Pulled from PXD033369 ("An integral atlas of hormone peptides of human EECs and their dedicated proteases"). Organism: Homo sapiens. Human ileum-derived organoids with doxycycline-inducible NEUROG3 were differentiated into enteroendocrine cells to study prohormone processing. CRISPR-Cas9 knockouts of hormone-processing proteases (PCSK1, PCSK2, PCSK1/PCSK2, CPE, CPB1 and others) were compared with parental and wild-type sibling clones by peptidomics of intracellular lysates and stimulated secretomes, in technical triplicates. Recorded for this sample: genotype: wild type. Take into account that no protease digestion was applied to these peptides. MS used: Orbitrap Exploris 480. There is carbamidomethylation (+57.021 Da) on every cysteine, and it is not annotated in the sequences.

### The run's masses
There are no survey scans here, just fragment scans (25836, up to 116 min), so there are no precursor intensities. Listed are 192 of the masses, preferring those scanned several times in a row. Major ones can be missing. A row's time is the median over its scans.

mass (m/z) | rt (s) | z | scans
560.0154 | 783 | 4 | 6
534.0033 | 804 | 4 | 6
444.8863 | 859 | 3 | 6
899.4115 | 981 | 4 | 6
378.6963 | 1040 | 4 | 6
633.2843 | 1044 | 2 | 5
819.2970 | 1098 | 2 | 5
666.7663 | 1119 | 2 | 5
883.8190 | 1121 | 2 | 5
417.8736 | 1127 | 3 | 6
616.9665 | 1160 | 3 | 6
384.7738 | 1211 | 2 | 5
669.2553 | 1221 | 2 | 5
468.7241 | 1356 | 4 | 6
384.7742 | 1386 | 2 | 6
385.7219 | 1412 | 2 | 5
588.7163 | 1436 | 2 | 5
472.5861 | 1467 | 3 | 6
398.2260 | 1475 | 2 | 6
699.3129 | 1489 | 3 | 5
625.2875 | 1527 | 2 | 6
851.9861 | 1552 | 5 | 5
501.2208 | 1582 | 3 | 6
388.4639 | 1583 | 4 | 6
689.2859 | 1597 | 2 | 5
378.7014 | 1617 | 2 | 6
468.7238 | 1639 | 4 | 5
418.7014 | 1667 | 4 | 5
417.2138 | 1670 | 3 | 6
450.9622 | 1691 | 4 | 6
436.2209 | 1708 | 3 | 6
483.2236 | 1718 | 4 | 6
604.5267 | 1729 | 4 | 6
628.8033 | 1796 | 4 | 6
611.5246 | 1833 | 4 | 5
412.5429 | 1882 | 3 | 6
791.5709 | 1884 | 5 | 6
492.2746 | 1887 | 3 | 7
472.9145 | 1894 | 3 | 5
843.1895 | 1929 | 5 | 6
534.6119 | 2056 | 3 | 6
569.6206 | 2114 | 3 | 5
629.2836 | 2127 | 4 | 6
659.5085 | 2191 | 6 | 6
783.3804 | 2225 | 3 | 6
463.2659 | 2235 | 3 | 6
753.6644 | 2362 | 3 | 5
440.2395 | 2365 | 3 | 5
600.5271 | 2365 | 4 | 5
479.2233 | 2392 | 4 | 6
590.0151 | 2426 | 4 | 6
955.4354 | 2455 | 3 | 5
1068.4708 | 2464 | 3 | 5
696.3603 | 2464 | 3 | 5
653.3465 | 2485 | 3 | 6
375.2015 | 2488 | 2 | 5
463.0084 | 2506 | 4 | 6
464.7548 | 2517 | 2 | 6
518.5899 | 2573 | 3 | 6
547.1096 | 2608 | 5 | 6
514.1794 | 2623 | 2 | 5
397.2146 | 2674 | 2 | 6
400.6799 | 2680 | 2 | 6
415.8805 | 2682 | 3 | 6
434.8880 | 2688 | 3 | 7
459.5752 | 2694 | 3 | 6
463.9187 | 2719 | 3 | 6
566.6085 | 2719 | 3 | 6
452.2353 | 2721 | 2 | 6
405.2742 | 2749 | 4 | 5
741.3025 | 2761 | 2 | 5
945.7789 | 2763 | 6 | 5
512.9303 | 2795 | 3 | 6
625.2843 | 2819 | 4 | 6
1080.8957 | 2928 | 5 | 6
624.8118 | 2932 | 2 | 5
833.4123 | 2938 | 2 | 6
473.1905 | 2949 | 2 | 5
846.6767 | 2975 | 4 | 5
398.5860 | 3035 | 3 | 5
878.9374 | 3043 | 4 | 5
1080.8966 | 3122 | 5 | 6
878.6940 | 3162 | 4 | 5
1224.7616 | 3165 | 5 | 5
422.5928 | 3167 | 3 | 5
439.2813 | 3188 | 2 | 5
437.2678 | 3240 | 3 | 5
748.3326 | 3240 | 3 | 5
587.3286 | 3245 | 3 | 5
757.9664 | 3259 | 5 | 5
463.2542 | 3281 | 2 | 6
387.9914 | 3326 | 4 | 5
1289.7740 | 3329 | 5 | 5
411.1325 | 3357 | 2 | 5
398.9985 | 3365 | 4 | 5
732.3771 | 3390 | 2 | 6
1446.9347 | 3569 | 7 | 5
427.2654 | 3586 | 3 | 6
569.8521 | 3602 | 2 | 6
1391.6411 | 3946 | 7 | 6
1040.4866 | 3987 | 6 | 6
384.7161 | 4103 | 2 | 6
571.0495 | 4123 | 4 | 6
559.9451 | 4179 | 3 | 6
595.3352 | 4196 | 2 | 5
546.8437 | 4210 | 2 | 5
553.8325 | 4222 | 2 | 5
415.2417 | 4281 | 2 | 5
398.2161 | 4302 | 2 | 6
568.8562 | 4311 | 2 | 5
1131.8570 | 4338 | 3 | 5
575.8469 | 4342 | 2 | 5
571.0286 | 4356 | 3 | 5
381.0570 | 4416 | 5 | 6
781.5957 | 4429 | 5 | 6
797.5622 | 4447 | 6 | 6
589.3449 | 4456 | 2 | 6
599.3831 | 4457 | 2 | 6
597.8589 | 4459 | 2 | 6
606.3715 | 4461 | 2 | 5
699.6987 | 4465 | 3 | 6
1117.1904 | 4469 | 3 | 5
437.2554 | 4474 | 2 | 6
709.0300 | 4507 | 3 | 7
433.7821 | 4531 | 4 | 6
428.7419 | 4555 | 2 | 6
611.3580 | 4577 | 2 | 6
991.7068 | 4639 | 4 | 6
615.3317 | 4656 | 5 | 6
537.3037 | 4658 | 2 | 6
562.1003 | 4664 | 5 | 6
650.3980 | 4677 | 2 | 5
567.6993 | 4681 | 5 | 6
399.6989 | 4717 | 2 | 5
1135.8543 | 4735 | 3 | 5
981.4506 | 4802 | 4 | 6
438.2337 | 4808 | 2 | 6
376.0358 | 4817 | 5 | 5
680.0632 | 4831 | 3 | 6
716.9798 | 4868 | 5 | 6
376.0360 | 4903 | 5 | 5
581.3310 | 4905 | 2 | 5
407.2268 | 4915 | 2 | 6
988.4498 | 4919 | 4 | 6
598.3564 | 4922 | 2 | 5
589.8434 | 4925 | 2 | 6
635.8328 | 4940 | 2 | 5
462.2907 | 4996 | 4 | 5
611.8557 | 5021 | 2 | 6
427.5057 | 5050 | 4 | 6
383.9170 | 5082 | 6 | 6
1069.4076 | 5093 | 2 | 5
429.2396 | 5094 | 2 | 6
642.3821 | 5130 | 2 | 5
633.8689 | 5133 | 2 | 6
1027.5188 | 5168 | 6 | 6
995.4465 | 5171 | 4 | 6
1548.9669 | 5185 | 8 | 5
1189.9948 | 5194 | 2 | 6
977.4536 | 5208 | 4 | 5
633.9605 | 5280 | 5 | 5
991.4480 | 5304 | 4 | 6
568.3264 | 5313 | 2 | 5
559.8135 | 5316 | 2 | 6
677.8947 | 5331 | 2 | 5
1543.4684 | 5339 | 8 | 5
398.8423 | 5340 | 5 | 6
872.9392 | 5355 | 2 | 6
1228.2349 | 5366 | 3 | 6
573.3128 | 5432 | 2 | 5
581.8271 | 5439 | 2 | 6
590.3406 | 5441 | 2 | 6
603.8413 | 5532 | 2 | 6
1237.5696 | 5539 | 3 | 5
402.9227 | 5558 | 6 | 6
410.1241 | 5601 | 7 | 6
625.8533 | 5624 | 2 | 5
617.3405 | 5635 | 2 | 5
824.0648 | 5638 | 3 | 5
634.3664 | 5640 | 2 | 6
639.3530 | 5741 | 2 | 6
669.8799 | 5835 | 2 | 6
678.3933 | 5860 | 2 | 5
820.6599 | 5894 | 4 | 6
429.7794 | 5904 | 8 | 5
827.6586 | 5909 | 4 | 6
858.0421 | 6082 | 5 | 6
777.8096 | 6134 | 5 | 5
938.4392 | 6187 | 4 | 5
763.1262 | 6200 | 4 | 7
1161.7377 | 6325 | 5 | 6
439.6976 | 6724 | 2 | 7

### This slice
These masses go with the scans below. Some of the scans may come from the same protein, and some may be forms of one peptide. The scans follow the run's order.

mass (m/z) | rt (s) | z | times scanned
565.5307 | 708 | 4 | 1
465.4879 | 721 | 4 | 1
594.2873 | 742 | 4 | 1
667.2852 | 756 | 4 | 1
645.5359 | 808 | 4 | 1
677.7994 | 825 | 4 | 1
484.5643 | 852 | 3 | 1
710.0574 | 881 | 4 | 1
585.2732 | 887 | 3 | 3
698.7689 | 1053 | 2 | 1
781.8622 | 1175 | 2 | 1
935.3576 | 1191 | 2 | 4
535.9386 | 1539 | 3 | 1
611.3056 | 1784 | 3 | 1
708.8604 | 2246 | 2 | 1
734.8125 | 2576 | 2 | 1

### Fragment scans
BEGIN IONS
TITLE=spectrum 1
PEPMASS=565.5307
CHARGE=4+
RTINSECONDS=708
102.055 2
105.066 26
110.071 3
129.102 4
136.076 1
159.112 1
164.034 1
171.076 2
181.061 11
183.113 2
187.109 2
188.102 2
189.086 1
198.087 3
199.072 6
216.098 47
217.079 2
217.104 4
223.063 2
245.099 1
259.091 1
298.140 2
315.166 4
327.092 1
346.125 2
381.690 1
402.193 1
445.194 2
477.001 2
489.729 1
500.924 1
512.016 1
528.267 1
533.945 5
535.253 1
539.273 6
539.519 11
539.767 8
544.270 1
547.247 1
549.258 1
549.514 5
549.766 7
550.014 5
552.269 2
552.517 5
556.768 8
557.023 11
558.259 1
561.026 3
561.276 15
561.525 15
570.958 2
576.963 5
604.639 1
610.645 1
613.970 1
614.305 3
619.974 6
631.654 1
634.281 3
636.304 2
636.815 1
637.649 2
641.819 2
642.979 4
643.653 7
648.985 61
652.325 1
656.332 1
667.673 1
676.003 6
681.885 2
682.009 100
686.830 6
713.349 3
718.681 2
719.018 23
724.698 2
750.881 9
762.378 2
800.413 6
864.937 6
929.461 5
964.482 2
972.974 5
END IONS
Fragment annotation: [(547.247, "y_4"), (634.281, "y_5"), (762.378, "y_6"), (381.690, "y_6^2"), (489.729, "y_8^2"), (558.259, "y_9^2"), (636.304, "y_10^2"), (686.830, "y_11^2"), (750.881, "y_12^2"), (500.924, "y_12^3"), (800.413, "y_13^2"), (533.945, "y_13^3"), (864.937, "y_14^2"), (576.963, "y_14^3"), (929.461, "y_15^2"), (619.974, "y_15^3"), (972.974, "y_16^2"), (648.985, "y_16^3"), (682.009, "y_17^3"), (724.698, "y_18^3"), (216.098, "b_2"), (315.166, "b_3"), (402.193, "b_4"), (614.305, "b_16^3"), (549.258, "y_9-18^2"), (198.087, "b_2-18"), (199.072, "b_2-17"), (298.140, "b_3-17"), (188.102, "a_2"), (561.026, "prec-18^4"), (561.276, "prec-17^4"), (159.112, "internal VS-28"), (187.109, "internal VS"), (259.091, "internal EE"), (346.125, "internal SEE"), (445.194, "internal VSEE"), (102.055, "Imm-E"), (110.071, "Imm-H"), (561.525, "prec-17^4 iso1")]
Assignment: SQVSEEVKTRHSEKSQRED, 99%
Source protein: Secretogranin-1 (CHGB, P05060)

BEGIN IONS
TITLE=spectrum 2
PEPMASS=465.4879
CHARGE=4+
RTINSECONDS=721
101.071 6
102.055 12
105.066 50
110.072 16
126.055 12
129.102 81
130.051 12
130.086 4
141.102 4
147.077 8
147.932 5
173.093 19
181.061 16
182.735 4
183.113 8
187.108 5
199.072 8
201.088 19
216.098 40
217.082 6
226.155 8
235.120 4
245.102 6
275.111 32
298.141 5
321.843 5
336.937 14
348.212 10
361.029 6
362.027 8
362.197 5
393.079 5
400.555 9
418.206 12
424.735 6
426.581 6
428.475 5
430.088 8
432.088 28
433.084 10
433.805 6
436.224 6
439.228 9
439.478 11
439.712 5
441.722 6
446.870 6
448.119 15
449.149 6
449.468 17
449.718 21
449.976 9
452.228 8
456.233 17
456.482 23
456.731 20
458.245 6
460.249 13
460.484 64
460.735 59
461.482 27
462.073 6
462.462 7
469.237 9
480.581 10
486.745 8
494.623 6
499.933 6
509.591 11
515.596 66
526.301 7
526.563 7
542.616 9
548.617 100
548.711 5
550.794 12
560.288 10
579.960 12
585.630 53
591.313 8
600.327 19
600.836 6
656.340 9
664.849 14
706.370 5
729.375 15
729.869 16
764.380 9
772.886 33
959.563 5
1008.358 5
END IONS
Against scan 1, this peptide measures about 400.17 Da lighter. Recurring here: scan 1's b_2. Moved by the same mass, divided by the ion's charge: that scan's y_4 to 147.077 (y_1 here), y_10^2 to 436.224 (y_7^2 here), y_11^2 to 486.745 (y_8^2 here), y_12^2 to 550.794 (y_9^2 here), y_13^2 to 600.327 (y_10^2 here).
Fragment annotation: [(147.077, "y_1"), (362.197, "y_3"), (436.224, "y_7^2"), (486.745, "y_8^2"), (550.794, "y_9^2"), (600.327, "y_10^2"), (400.555, "y_10^3"), (664.849, "y_11^2"), (729.375, "y_12^2"), (772.886, "y_13^2"), (515.596, "y_13^3"), (548.617, "y_14^3"), (591.313, "y_15^3"), (216.098, "b_2"), (542.616, "b_14^3"), (130.051, "y_1-17"), (217.082, "y_2-17"), (173.093, "y_3-17^2"), (656.340, "y_11-17^2"), (764.380, "y_13-17^2"), (199.072, "b_2-17"), (298.141, "b_3-17"), (101.071, "Imm-Q"), (102.055, "Imm-E"), (110.072, "Imm-H")]
Assignment: SQVSEEVKTRHSEKSQ, 99%
Source protein: Secretogranin-1 (CHGB, P05060)

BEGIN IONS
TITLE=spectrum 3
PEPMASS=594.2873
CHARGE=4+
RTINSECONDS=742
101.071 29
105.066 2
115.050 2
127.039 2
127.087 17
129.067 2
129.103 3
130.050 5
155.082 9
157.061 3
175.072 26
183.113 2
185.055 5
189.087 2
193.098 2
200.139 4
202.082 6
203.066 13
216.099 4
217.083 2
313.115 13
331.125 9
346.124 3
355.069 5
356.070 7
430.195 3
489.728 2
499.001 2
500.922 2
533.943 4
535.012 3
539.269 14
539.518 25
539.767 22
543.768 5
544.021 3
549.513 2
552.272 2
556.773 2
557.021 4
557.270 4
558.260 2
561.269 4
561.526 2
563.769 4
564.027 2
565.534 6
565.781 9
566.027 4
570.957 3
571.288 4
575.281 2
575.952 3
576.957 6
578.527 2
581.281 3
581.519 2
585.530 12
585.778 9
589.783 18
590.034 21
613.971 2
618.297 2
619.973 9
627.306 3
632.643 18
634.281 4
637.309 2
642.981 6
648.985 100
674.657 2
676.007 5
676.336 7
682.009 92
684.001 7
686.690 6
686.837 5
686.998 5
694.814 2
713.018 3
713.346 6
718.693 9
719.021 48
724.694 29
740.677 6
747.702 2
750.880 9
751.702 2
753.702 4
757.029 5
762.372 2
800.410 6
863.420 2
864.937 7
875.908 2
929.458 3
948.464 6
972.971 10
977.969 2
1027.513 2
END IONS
Relative to scan 1, the neutral mass is about 115.03 Da heavier. Shared peaks include that scan's y_14^2, y_14^3, y_15^2, y_15^3, y_16^2, y_16^3, y_17^3 and y_18^3. Moved by the same mass: scan 1's b_2 to 331.125 (b_3 here), b_3 to 430.195 (b_4 here).
Fragment annotation: [(634.281, "y_5"), (762.372, "y_6"), (489.728, "y_8^2"), (558.260, "y_9^2"), (686.837, "y_11^2"), (750.880, "y_12^2"), (500.922, "y_12^3"), (800.410, "y_13^2"), (533.943, "y_13^3"), (864.937, "y_14^2"), (576.957, "y_14^3"), (929.458, "y_15^2"), (619.973, "y_15^3"), (972.971, "y_16^2"), (648.985, "y_16^3"), (682.009, "y_17^3"), (724.694, "y_18^3"), (753.702, "y_19^3"), (565.534, "y_19^4"), (203.066, "b_2"), (331.125, "b_3"), (430.195, "b_4"), (552.272, "b_10^2"), (747.702, "b_19^3"), (627.306, "y_10-18^2"), (185.055, "b_2-18"), (313.115, "b_3-18"), (175.072, "a_2"), (589.783, "prec-18^4"), (590.034, "prec-17^4"), (189.087, "internal SE-28"), (216.099, "internal SQ"), (217.083, "internal SE"), (346.124, "internal SEE"), (101.071, "Imm-Q"), (565.781, "y_19^4 iso1"), (566.027, "y_19^4 iso2")]
Assignment: DSQVSEEVKTRHSEKSQRED, 99%
Source protein: Secretogranin-1 (CHGB, P05060)

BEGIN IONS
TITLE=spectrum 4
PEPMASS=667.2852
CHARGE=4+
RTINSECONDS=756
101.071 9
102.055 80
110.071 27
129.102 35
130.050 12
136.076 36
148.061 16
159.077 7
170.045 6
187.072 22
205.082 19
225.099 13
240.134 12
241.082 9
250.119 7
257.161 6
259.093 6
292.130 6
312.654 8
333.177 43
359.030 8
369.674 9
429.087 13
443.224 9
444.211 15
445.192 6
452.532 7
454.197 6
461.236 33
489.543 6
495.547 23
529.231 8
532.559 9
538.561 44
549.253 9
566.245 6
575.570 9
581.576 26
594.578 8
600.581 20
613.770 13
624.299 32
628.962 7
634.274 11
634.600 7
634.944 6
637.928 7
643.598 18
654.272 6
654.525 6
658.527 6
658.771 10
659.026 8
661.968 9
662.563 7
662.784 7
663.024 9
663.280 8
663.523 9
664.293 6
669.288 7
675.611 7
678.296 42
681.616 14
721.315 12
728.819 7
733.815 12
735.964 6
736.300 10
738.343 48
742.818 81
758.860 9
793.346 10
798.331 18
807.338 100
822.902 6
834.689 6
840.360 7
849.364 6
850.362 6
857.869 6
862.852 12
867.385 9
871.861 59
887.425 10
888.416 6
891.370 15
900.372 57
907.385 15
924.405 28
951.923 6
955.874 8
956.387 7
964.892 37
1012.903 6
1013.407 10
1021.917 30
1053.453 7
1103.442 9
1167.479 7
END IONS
Fragment annotation: [(148.061, "y_1"), (205.082, "y_2"), (333.177, "y_3"), (461.236, "y_4"), (624.299, "y_5"), (312.654, "y_5^2"), (738.343, "y_6"), (369.674, "y_6^2"), (867.385, "y_7"), (924.405, "y_8"), (1053.453, "y_9"), (225.099, "b_2"), (549.253, "b_9^2"), (613.770, "b_10^2"), (678.296, "b_11^2"), (452.532, "b_11^3"), (742.818, "b_12^2"), (495.547, "b_12^3"), (807.338, "b_13^2"), (538.561, "b_13^3"), (871.861, "b_14^2"), (581.576, "b_14^3"), (900.372, "b_15^2"), (600.581, "b_15^3"), (964.892, "b_16^2"), (643.598, "b_16^3"), (1021.917, "b_17^2"), (681.616, "b_17^3"), (1103.442, "b_18^2"), (735.964, "b_18^3"), (1167.479, "b_19^2"), (840.360, "b_21^3"), (130.050, "y_1-18"), (187.072, "y_2-18"), (443.224, "y_4-18"), (444.211, "y_4-17"), (721.315, "y_6-17"), (850.362, "y_7-17"), (907.385, "y_8-17"), (454.197, "y_8-17^2"), (669.288, "b_11-18^2"), (733.815, "b_12-18^2"), (798.331, "b_13-18^2"), (862.852, "b_14-18^2"), (891.370, "b_15-18^2"), (956.387, "b_16-17^2"), (1012.903, "b_17-18^2"), (1013.407, "b_17-17^2"), (662.784, "prec-18^4"), (663.024, "prec-17^4"), (241.082, "internal EE-18"), (257.161, "internal QK"), (259.093, "internal EE"), (292.130, "internal YQ"), (101.071, "Imm-Q"), (102.055, "Imm-E"), (110.071, "Imm-H"), (136.076, "Imm-Y"), (663.280, "prec-17^4 iso1"), (736.300, "b_18^3 iso1")]
Assignment: HSEKSQREDEEEEEGENYQKGE, 99%
Source protein: Secretogranin-1 (CHGB, P05060)

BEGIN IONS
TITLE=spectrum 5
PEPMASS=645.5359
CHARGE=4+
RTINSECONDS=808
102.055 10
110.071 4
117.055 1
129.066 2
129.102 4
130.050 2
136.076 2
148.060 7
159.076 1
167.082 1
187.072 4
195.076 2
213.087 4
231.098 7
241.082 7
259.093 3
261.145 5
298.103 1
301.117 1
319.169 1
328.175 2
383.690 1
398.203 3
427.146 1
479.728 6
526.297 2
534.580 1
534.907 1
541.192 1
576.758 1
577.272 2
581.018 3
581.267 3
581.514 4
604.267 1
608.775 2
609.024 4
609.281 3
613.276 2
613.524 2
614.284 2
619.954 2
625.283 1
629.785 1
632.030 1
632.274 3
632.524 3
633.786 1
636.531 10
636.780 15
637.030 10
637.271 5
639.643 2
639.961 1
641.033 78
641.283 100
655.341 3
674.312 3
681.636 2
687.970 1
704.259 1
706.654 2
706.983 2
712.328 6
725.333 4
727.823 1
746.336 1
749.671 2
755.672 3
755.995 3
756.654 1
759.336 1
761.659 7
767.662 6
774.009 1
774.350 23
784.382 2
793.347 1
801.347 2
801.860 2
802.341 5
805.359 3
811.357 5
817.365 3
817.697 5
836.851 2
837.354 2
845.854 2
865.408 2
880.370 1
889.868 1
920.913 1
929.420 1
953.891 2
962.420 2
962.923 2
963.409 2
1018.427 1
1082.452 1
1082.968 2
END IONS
Fragment annotation: [(148.060, "y_1"), (261.145, "y_2"), (398.203, "y_3"), (526.297, "y_4"), (655.341, "y_5"), (328.175, "y_5^2"), (784.382, "y_6"), (479.728, "y_8^2"), (801.347, "y_14^2"), (534.580, "y_14^3"), (865.408, "y_15^2"), (577.272, "y_15^3"), (929.420, "y_16^2"), (619.954, "y_16^3"), (674.312, "y_17^3"), (712.328, "y_18^3"), (774.350, "y_20^3"), (817.365, "y_21^3"), (613.276, "y_21^4"), (259.093, "b_2"), (811.357, "b_21^3"), (130.050, "y_1-18"), (319.169, "y_5-18^2"), (383.690, "y_6-18^2"), (920.913, "y_16-17^2"), (241.082, "b_2-18"), (298.103, "b_3-18"), (427.146, "b_4-18"), (541.192, "b_5-18"), (704.259, "b_6-18"), (1018.427, "b_9-17"), (802.341, "b_14-18^2"), (845.854, "b_15-18^2"), (889.868, "b_16-17^2"), (953.891, "b_17-18^2"), (1082.452, "b_19-18^2"), (102.055, "a_1"), (231.098, "a_2"), (641.033, "prec-18^4"), (641.283, "prec-17^4"), (159.076, "internal EG-28"), (187.072, "internal EG"), (301.117, "internal GEN"), (110.071, "Imm-H"), (136.076, "Imm-Y"), (613.524, "y_21^4 iso1"), (817.697, "y_21^3 iso1")]
Assignment: EEGENYQKGERGEDSSEEKHLE, 99%
Source protein: Secretogranin-1 (CHGB, P05060)

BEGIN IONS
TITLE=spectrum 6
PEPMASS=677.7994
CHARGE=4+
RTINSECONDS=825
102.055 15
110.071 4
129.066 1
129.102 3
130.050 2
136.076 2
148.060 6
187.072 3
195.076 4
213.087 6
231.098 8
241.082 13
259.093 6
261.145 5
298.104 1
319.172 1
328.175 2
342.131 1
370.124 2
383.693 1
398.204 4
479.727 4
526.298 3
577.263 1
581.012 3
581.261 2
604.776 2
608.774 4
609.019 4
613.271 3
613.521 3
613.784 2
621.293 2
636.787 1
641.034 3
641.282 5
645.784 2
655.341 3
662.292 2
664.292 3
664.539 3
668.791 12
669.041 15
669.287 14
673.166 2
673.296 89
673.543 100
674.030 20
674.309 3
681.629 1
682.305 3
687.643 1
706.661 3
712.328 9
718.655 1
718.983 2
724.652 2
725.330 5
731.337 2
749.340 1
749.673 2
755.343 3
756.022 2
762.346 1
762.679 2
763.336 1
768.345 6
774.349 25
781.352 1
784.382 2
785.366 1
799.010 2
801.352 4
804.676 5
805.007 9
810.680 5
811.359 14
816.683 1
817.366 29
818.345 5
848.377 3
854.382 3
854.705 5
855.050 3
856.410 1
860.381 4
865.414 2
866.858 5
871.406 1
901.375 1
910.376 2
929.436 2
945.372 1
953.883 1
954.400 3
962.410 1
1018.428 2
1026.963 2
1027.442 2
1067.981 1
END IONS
Relative to scan 5, this peptide measures about 129.05 Da heavier. Recurring here: that scan's y_15^2, y_15^3, y_16^2, y_17^3, y_18^3, y_20^3, y_21^3 and y_21^4. Moved by the same mass, divided by the ion's charge: that scan's b_21^3 to 854.382 (b_22^3 here).
Fragment annotation: [(148.060, "y_1"), (261.145, "y_2"), (398.204, "y_3"), (526.298, "y_4"), (655.341, "y_5"), (328.175, "y_5^2"), (784.382, "y_6"), (871.406, "y_7"), (479.727, "y_8^2"), (801.352, "y_14^2"), (865.414, "y_15^2"), (577.263, "y_15^3"), (929.436, "y_16^2"), (674.309, "y_17^3"), (1067.981, "y_18^2"), (712.328, "y_18^3"), (755.343, "y_19^3"), (774.349, "y_20^3"), (581.012, "y_20^4"), (817.366, "y_21^3"), (613.271, "y_21^4"), (860.381, "y_22^3"), (259.093, "b_2"), (818.345, "b_14^2"), (816.683, "b_21^3"), (854.382, "b_22^3"), (130.050, "y_1-18"), (319.172, "y_5-18^2"), (383.693, "y_6-18^2"), (856.410, "y_15-18^2"), (241.082, "b_2-18"), (370.124, "b_3-18"), (866.858, "b_15-18^2"), (910.376, "b_16-18^2"), (953.883, "b_17-18^2"), (1018.428, "b_18-18^2"), (102.055, "a_1"), (231.098, "a_2"), (673.296, "prec-18^4"), (673.543, "prec-17^4"), (187.072, "internal EG"), (110.071, "Imm-H"), (136.076, "Imm-Y"), (581.261, "y_20^4 iso1"), (613.521, "y_21^4 iso1")]
Assignment: EEEGENYQKGERGEDSSEEKHLE, 99%
Source protein: Secretogranin-1 (CHGB, P05060)

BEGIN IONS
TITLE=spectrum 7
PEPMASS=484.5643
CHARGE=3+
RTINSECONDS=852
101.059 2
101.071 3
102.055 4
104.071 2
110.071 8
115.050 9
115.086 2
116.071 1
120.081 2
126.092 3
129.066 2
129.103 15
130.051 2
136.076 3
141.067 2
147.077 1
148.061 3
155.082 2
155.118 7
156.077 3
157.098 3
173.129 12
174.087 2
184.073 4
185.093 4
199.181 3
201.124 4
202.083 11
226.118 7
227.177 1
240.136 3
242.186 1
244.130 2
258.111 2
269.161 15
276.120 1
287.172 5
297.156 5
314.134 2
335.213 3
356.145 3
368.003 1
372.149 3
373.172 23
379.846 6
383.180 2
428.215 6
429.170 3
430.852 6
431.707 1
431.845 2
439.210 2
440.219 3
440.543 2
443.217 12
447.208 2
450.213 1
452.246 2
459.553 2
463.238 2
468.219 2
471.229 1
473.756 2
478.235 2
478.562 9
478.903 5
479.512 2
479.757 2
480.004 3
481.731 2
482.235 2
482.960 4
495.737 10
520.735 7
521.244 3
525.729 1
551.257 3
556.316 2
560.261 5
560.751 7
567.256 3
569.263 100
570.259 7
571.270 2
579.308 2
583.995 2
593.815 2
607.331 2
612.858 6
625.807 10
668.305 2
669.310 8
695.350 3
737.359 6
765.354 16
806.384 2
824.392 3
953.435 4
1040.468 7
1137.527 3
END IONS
Fragment annotation: [(148.061, "y_1"), (276.120, "y_2"), (373.172, "y_3"), (567.256, "y_5"), (695.350, "y_6"), (824.392, "y_7"), (953.435, "y_8"), (1040.468, "y_9"), (520.735, "y_9^2"), (1137.527, "y_10"), (569.263, "y_10^2"), (625.807, "y_11^2"), (115.050, "b_2"), (202.083, "b_3"), (443.217, "b_9^2"), (130.051, "y_1-18"), (258.111, "y_2-18"), (356.145, "y_3-17"), (806.384, "y_7-18"), (468.219, "y_8-18^2"), (560.261, "y_10-18^2"), (560.751, "y_10-17^2"), (184.073, "b_3-18"), (297.156, "b_4-18"), (174.087, "a_3"), (478.562, "prec-18^3"), (157.098, "internal PS-28"), (173.129, "internal SL-28"), (185.093, "internal PS"), (201.124, "internal SL"), (226.118, "internal PQ"), (314.134, "internal PSE"), (571.270, "internal PSEEK"), (101.071, "Imm-Q"), (102.055, "Imm-E"), (110.071, "Imm-H")]
Assignment: GGSLPSEEKGHPQE, 99%
Source protein: Secretogranin-1 (CHGB, P05060)

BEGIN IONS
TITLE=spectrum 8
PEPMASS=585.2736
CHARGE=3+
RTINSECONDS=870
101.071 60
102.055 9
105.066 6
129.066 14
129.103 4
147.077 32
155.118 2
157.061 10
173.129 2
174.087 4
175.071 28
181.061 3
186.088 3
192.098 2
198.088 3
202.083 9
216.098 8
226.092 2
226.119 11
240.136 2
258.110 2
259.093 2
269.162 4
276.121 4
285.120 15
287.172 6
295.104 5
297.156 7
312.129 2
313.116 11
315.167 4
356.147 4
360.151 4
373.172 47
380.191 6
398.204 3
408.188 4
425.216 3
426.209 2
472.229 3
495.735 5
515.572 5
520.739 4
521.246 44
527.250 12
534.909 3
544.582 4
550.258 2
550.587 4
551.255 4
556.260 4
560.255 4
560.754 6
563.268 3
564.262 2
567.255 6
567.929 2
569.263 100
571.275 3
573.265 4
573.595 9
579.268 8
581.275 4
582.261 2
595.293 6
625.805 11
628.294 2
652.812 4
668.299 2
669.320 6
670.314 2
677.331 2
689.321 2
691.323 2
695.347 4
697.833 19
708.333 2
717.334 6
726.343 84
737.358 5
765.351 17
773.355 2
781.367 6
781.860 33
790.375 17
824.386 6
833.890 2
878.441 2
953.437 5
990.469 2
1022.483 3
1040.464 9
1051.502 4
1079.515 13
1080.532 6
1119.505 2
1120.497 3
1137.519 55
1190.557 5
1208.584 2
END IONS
Against scan 7, this peptide measures about 302.13 Da heavier. The peaks in common include scan 7's y_6, y_7, y_8, y_9, y_9^2, y_10, y_10^2 and y_11^2.
Fragment annotation: [(276.121, "y_2"), (373.172, "y_3"), (567.255, "y_5"), (695.347, "y_6"), (824.386, "y_7"), (953.437, "y_8"), (1040.464, "y_9"), (520.739, "y_9^2"), (1137.519, "y_10"), (569.263, "y_10^2"), (625.805, "y_11^2"), (669.320, "y_12^2"), (697.833, "y_13^2"), (726.343, "y_14^2"), (790.375, "y_15^2"), (527.250, "y_15^3"), (833.890, "y_16^2"), (556.260, "y_16^3"), (175.071, "b_2"), (360.151, "b_4"), (691.323, "b_14^2"), (258.110, "y_2-18"), (259.093, "y_2-17"), (356.147, "y_3-17"), (677.331, "y_6-18"), (1119.505, "y_10-18"), (1120.497, "y_10-17"), (560.255, "y_10-18^2"), (560.754, "y_10-17^2"), (689.321, "y_13-17^2"), (717.334, "y_14-18^2"), (781.367, "y_15-18^2"), (781.860, "y_15-17^2"), (157.061, "b_2-18"), (285.120, "b_3-18"), (147.077, "a_2"), (579.268, "prec-18^3"), (186.088, "internal QG"), (198.088, "internal SQ-18"), (202.083, "internal GGS"), (216.098, "internal SQ"), (226.119, "internal PQ"), (297.156, "internal EKG-18"), (315.167, "internal EKG"), (571.275, "internal PSEEK"), (628.294, "internal PSEEKG"), (101.071, "Imm-Q"), (102.055, "Imm-E")]
Assignment: SSQGGSLPSEEKGHPQE, 99%
Source protein: Secretogranin-1 (CHGB, P05060)

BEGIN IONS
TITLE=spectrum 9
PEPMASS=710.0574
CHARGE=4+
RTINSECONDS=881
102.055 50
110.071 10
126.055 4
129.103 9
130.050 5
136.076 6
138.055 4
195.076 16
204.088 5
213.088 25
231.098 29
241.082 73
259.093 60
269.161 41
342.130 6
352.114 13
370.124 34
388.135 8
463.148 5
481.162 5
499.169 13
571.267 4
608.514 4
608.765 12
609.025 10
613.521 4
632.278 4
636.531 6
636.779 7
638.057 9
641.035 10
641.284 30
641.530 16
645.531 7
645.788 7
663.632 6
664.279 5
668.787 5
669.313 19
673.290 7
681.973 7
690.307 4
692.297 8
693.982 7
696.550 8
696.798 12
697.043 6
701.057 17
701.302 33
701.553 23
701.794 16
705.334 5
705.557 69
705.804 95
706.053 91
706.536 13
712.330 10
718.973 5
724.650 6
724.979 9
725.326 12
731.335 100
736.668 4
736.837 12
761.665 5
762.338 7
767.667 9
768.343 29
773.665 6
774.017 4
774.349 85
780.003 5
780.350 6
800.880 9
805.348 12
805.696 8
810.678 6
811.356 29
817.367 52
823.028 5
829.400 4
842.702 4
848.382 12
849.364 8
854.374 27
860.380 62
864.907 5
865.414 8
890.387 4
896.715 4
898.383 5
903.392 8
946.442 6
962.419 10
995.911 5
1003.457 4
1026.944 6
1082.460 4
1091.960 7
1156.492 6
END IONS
Fragment annotation: [(269.161, "y_2"), (829.400, "y_7"), (736.837, "y_13^2"), (800.880, "y_14^2"), (864.907, "y_15^2"), (946.442, "y_16^2"), (1003.457, "y_17^2"), (669.313, "y_17^3"), (712.330, "y_18^3"), (731.335, "y_19^3"), (774.349, "y_20^3"), (817.367, "y_21^3"), (860.380, "y_22^3"), (645.531, "y_22^4"), (903.392, "y_23^3"), (259.093, "b_2"), (388.135, "b_3"), (854.374, "b_14^2"), (241.082, "b_2-18"), (370.124, "b_3-18"), (499.169, "b_4-18"), (995.911, "b_17-18^2"), (102.055, "a_1"), (231.098, "a_2"), (705.557, "prec-18^4"), (705.804, "prec-17^4"), (110.071, "Imm-H"), (136.076, "Imm-Y"), (645.788, "y_22^4 iso1"), (706.053, "prec-17^4 iso1"), (865.414, "y_15^2 iso1")]
Assignment: EEEEEGENYQKGERGEDSSEEKHL, 99%
Source protein: Secretogranin-1 (CHGB, P05060)

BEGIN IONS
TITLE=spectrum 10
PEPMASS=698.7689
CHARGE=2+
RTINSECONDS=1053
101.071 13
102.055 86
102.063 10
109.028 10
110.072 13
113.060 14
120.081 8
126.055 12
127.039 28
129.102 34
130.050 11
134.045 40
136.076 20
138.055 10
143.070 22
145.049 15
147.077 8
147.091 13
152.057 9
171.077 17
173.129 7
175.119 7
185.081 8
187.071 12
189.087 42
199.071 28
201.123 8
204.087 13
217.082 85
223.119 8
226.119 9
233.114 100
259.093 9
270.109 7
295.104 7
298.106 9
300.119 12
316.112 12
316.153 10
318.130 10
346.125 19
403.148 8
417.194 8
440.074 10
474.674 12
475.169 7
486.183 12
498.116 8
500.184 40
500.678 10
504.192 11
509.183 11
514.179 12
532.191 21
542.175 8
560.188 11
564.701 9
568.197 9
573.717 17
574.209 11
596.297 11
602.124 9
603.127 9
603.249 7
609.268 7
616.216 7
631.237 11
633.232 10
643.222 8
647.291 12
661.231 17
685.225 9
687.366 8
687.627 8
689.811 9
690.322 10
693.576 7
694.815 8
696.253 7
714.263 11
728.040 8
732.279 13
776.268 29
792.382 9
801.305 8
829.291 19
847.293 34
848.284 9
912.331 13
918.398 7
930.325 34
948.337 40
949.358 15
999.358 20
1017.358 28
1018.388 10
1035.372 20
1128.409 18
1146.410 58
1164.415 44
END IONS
Fragment annotation: [(134.045, "y_1"), (233.114, "y_2"), (217.082, "b_2"), (346.125, "b_3"), (403.148, "b_4"), (532.191, "b_5"), (661.231, "b_6"), (776.268, "b_7"), (847.293, "b_8"), (948.337, "b_9"), (1035.372, "b_10"), (1164.415, "b_11"), (199.071, "b_2-18"), (514.179, "b_5-18"), (643.222, "b_6-18"), (829.291, "b_8-18"), (930.325, "b_9-18"), (1017.358, "b_10-18"), (1146.410, "b_11-18"), (189.087, "a_2"), (318.130, "a_3"), (504.192, "a_5"), (633.232, "a_6"), (187.071, "internal EG"), (259.093, "internal EE"), (298.106, "internal EEG-18"), (316.112, "internal EEG"), (102.055, "Imm-E")]
Assignment: SEEGEEDATSEVD, 99%
Source protein: Secretogranin-1 (CHGB, P05060)

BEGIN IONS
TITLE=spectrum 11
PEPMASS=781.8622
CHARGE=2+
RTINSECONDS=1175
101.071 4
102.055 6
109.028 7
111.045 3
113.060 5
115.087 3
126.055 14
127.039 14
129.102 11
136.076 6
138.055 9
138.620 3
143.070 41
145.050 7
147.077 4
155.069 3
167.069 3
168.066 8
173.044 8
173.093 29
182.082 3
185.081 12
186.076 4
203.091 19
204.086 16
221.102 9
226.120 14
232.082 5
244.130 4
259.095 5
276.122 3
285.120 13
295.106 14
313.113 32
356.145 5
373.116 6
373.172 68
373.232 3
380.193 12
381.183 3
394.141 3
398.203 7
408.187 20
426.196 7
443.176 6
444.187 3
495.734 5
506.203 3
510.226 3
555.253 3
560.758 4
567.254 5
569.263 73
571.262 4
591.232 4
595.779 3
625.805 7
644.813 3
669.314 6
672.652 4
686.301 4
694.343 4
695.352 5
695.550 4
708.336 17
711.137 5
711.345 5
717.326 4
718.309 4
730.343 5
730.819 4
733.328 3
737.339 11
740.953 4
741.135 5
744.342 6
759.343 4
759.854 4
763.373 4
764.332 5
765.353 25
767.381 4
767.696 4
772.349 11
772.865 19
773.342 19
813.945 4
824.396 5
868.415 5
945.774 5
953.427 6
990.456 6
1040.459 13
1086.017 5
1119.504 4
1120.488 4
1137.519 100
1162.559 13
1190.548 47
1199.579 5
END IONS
Relative to scan 7, this peptide measures about 111.04 Da heavier. The peaks in common include scan 7's y_5, y_6, y_7, y_8, y_9, y_10, y_10^2 and y_11^2. Moved by the same mass: scan 7's b_3 to 313.113 (b_4 here).
Fragment annotation: [(276.122, "y_2"), (373.172, "y_3"), (510.226, "y_4"), (567.254, "y_5"), (695.352, "y_6"), (824.396, "y_7"), (953.427, "y_8"), (1040.459, "y_9"), (1137.519, "y_10"), (569.263, "y_10^2"), (625.805, "y_11^2"), (669.314, "y_12^2"), (313.113, "b_4"), (426.196, "b_5"), (1190.548, "b_12"), (595.779, "b_12^2"), (708.336, "b_14^2"), (259.095, "y_2-17"), (356.145, "y_3-17"), (1119.504, "y_10-18"), (1120.488, "y_10-17"), (560.758, "y_10-17^2"), (717.326, "y_14-18^2"), (295.106, "b_4-18"), (408.187, "b_5-18"), (285.120, "a_4"), (398.203, "a_5"), (772.865, "prec-18^2"), (773.342, "prec-17^2"), (226.120, "internal PQ"), (443.176, "internal PSEE"), (101.071, "Imm-Q"), (102.055, "Imm-E")]
Assignment: [Gln->pyro-Glu]-QGGSLPSEEKGHPQE, 99%
Source protein: Secretogranin-1 (CHGB, P05060)

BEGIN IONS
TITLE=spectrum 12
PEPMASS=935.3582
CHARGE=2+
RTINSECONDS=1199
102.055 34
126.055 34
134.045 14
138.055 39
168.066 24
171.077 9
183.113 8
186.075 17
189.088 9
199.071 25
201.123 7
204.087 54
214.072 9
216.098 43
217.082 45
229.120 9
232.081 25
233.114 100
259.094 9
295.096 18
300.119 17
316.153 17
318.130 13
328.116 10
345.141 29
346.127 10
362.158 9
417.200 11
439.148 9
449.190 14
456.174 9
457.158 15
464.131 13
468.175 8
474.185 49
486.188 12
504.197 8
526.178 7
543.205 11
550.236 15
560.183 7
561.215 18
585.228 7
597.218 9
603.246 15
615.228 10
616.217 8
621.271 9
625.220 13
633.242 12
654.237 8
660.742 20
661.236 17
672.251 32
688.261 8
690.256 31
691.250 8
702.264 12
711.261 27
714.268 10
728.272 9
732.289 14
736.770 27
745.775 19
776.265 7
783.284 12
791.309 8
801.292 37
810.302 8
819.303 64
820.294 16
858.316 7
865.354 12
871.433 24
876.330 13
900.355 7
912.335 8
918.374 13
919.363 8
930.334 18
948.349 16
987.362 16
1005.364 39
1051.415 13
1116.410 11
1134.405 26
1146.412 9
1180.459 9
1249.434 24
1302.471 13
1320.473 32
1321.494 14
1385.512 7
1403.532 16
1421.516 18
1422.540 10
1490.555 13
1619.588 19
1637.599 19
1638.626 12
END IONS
Compared with scan 10, this peptide measures about 473.18 Da heavier. The peaks in common include that scan's y_1 and y_2. Moved by the same mass: scan 10's b_2 to 690.256 (b_6 here), b_3 to 819.303 (b_7 here), b_4 to 876.330 (b_8 here), b_5 to 1005.364 (b_9 here), b_6 to 1134.405 (b_10 here).
Fragment annotation: [(134.045, "y_1"), (233.114, "y_2"), (362.158, "y_3"), (449.190, "y_4"), (550.236, "y_5"), (621.271, "y_6"), (865.354, "y_8"), (1051.415, "y_10"), (1180.459, "y_11"), (216.098, "b_2"), (345.141, "b_3"), (474.185, "b_4"), (561.215, "b_5"), (690.256, "b_6"), (819.303, "b_7"), (876.330, "b_8"), (1005.364, "b_9"), (1134.405, "b_10"), (1249.434, "b_11"), (1320.473, "b_12"), (1421.516, "b_13"), (1637.599, "b_15"), (199.071, "b_2-17"), (328.116, "b_3-17"), (456.174, "b_4-18"), (457.158, "b_4-17"), (543.205, "b_5-18"), (672.251, "b_6-18"), (801.292, "b_7-18"), (858.316, "b_8-18"), (987.362, "b_9-18"), (1116.410, "b_10-18"), (1302.471, "b_12-18"), (1490.555, "b_14-18"), (1619.588, "b_15-18"), (791.309, "a_7"), (171.077, "internal TS-18"), (189.088, "internal TS"), (201.123, "internal EV-28"), (217.082, "internal ES"), (229.120, "internal EV"), (259.094, "internal EE"), (300.119, "internal TSE-18"), (316.153, "internal SEV"), (318.130, "internal TSE"), (346.127, "internal EES"), (417.200, "internal TSEV"), (102.055, "Imm-E")]
Assignment: SQEESEEGEEDATSEVD, 99%
Source protein: Secretogranin-1 (CHGB, P05060)

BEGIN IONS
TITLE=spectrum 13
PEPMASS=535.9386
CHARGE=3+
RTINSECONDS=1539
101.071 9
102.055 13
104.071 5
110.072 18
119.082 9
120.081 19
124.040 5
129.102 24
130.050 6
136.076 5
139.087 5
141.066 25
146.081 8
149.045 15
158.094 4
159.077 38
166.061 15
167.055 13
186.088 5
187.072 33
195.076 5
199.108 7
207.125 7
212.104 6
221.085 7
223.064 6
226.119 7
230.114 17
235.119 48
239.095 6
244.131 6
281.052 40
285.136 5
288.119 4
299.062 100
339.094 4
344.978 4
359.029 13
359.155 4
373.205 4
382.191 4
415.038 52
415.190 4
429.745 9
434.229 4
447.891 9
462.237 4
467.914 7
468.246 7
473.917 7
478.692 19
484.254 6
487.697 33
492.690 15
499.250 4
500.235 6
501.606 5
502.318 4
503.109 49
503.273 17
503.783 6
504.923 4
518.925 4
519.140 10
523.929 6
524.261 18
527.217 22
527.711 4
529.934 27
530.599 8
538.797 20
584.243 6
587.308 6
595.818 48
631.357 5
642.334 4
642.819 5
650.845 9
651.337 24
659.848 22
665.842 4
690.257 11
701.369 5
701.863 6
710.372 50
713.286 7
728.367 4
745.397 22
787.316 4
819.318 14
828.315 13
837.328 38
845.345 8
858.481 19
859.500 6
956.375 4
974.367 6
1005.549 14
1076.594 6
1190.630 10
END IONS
Fragment annotation: [(631.357, "y_5"), (745.397, "y_6"), (373.205, "y_6^2"), (858.481, "y_7"), (429.745, "y_7^2"), (1005.549, "y_8"), (503.273, "y_8^2"), (1076.594, "y_9"), (538.797, "y_9^2"), (1190.630, "y_10"), (595.818, "y_10^2"), (659.848, "y_11^2"), (710.372, "y_12^2"), (473.917, "y_12^3"), (187.072, "b_2"), (288.119, "b_3"), (728.367, "y_6-17"), (587.308, "y_10-17^2"), (650.845, "y_11-18^2"), (651.337, "y_11-17^2"), (701.369, "y_12-18^2"), (701.863, "y_12-17^2"), (159.077, "a_2"), (529.934, "prec-18^3"), (359.155, "internal ETQ"), (101.071, "Imm-Q"), (102.055, "Imm-E"), (120.081, "Imm-F")]
Assignment: GETQNAFLNERKQA, 99%
Source protein: Secretogranin-1 (CHGB, P05060)

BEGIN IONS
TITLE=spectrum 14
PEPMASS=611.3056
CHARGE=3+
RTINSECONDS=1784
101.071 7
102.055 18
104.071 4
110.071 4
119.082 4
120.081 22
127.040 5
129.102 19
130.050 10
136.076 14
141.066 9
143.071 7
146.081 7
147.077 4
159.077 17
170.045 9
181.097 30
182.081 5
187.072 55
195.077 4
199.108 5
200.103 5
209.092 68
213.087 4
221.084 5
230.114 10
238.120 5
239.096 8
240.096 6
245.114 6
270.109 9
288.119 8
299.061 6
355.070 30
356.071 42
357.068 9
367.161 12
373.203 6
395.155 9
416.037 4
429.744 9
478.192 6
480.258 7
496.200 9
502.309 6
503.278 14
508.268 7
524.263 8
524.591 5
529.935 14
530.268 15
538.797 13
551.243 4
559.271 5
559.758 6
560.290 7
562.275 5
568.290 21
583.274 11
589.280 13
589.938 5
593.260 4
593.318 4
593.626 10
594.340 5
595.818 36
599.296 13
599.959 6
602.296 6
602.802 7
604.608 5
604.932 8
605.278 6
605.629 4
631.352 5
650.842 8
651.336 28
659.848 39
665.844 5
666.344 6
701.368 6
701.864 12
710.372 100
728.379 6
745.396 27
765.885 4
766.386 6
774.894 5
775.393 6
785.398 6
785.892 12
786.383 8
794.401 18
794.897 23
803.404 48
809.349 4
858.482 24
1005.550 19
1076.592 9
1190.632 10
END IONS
Relative to scan 13, the neutral mass is about 226.10 Da heavier. Shared peaks include scan 13's y_8, y_8^2, y_9, y_9^2, y_10, y_10^2, y_11^2 and y_12^2.
Fragment annotation: [(502.309, "y_4"), (631.352, "y_5"), (745.396, "y_6"), (373.203, "y_6^2"), (858.482, "y_7"), (429.744, "y_7^2"), (1005.550, "y_8"), (503.278, "y_8^2"), (1076.592, "y_9"), (538.797, "y_9^2"), (1190.632, "y_10"), (595.818, "y_10^2"), (659.848, "y_11^2"), (710.372, "y_12^2"), (774.894, "y_13^2"), (803.404, "y_14^2"), (568.290, "y_15^3"), (200.103, "y_2-18"), (650.842, "y_11-18^2"), (651.336, "y_11-17^2"), (701.368, "y_12-18^2"), (701.864, "y_12-17^2"), (765.885, "y_13-18^2"), (766.386, "y_13-17^2"), (794.401, "y_14-18^2"), (794.897, "y_14-17^2"), (209.092, "b_2-18"), (395.155, "b_4-18"), (496.200, "b_5-18"), (809.349, "b_8-18"), (102.055, "a_1"), (199.108, "a_2"), (605.629, "prec-17^3"), (159.077, "internal GE-28"), (187.072, "internal GE"), (230.114, "internal TQ"), (270.109, "internal GET-18"), (288.119, "internal GET"), (101.071, "Imm-Q"), (120.081, "Imm-F"), (775.393, "y_13^2 iso1")]
Assignment: EPGETQNAFLNERKQA, 99%
Source protein: Secretogranin-1 (CHGB, P05060)

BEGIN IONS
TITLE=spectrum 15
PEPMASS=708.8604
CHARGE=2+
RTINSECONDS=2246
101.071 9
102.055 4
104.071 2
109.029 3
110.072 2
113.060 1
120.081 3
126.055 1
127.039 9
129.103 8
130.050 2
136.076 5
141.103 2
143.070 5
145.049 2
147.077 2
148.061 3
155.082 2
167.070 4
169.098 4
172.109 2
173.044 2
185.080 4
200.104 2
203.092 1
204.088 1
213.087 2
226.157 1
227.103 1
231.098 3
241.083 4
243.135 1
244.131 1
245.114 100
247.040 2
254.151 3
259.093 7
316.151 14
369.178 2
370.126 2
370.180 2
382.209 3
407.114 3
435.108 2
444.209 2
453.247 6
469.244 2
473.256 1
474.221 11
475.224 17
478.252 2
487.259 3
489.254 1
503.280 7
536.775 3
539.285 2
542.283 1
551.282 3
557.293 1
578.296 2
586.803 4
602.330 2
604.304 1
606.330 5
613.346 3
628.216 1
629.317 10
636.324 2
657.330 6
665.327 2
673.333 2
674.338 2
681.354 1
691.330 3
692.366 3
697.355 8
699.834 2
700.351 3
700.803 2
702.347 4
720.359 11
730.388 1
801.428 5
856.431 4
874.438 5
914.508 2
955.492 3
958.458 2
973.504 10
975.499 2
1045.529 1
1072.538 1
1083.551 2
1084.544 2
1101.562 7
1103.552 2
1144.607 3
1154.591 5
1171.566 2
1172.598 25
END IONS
Fragment annotation: [(148.061, "y_1"), (245.114, "y_2"), (316.151, "y_3"), (444.209, "y_4"), (697.355, "y_7"), (1045.529, "y_10"), (259.093, "b_2"), (557.293, "b_5"), (720.359, "b_6"), (874.438, "b_8"), (973.504, "b_9"), (487.259, "b_9^2"), (1101.562, "b_10"), (551.282, "b_10^2"), (1172.598, "b_11"), (586.803, "b_11^2"), (130.050, "y_1-18"), (227.103, "y_2-18"), (241.083, "b_2-18"), (539.285, "b_5-18"), (702.347, "b_6-18"), (856.431, "b_8-18"), (955.492, "b_9-18"), (478.252, "b_9-18^2"), (1083.551, "b_10-18"), (1084.544, "b_10-17"), (542.283, "b_10-18^2"), (1154.591, "b_11-18"), (102.055, "a_1"), (231.098, "a_2"), (692.366, "a_6"), (1144.607, "a_11"), (141.103, "internal AP-28"), (155.082, "internal PG"), (169.098, "internal AP"), (172.109, "internal QA-28"), (200.104, "internal QA"), (243.135, "internal EI"), (254.151, "internal PGV"), (382.209, "internal PGVQ"), (453.247, "internal PGVQA"), (101.071, "Imm-Q"), (136.076, "Imm-Y")]
Assignment: EEIKGYPGVQAPE, 99%
Source protein: Secretogranin-1 (CHGB, P05060)

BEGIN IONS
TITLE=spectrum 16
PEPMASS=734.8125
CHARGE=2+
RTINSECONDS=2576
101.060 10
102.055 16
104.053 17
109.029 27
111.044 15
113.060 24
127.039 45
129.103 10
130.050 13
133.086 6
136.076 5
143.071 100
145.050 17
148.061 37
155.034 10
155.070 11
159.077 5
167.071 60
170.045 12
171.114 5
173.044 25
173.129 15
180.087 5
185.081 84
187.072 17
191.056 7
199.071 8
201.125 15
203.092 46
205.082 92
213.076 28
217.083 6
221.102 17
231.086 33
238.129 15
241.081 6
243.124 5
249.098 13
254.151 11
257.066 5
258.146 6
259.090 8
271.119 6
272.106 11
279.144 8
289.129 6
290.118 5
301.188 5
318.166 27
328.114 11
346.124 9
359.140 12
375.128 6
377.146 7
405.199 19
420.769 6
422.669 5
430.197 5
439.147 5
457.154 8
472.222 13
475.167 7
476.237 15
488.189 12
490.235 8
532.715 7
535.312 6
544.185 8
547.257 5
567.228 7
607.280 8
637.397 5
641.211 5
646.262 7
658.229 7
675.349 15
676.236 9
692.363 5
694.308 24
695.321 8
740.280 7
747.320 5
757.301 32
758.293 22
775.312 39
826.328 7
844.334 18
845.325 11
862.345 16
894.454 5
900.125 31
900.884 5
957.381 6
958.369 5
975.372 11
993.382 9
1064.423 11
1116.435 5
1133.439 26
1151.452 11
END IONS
Fragment annotation: [(148.061, "y_1"), (205.082, "y_2"), (318.166, "y_3"), (405.199, "y_4"), (476.237, "y_5"), (607.280, "y_6"), (694.308, "y_7"), (217.083, "b_2"), (346.124, "b_3"), (475.167, "b_4"), (676.236, "b_6"), (775.312, "b_7"), (862.345, "b_8"), (993.382, "b_9"), (1064.423, "b_10"), (1151.452, "b_11"), (130.050, "y_1-18"), (187.072, "y_2-18"), (199.071, "b_2-18"), (328.114, "b_3-18"), (457.154, "b_4-18"), (544.185, "b_5-18"), (658.229, "b_6-18"), (757.301, "b_7-18"), (758.293, "b_7-17"), (844.334, "b_8-18"), (845.325, "b_8-17"), (975.372, "b_9-18"), (1133.439, "b_11-18"), (102.055, "a_1"), (747.320, "a_7"), (258.146, "internal SLG"), (272.106, "internal SMA-18"), (290.118, "internal SMA"), (430.197, "internal ESNV"), (104.053, "Imm-M")]
Assignment: ESEESNVSMASLGE, 99%
Source protein: Secretogranin-1 (CHGB, P05060)

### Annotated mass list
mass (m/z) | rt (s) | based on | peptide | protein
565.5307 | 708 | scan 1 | SQVSEEVKTRHSEKSQRED | CHGB
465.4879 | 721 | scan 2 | SQVSEEVKTRHSEKSQ | CHGB
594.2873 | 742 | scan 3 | DSQVSEEVKTRHSEKSQRED | CHGB
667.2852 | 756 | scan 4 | HSEKSQREDEEEEEGENYQKGE | CHGB
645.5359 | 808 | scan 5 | EEGENYQKGERGEDSSEEKHLE | CHGB
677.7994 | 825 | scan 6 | EEEGENYQKGERGEDSSEEKHLE | CHGB
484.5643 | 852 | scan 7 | GGSLPSEEKGHPQE | CHGB
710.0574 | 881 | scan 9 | EEEEEGENYQKGERGEDSSEEKHL | CHGB
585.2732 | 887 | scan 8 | SSQGGSLPSEEKGHPQE | CHGB
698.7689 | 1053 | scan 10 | SEEGEEDATSEVD | CHGB
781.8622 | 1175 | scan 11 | [Gln->pyro-Glu]-QGGSLPSEEKGHPQE | CHGB
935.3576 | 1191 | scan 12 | SQEESEEGEEDATSEVD | CHGB
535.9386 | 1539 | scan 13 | GETQNAFLNERKQA | CHGB
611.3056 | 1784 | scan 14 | EPGETQNAFLNERKQA | CHGB
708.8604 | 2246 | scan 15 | EEIKGYPGVQAPE | CHGB
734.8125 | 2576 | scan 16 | ESEESNVSMASLGE | CHGB

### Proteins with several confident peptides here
- Scans 1, 2, 3, 4, 5, 6, 7, 8, 9, 10, 11, 12, 13, 14, 15 and 16: 16 peptides of Secretogranin-1 (CHGB, P05060). These scans cover residues 145-205, 259-275, 293-323 and 343-355 of its 677 residues.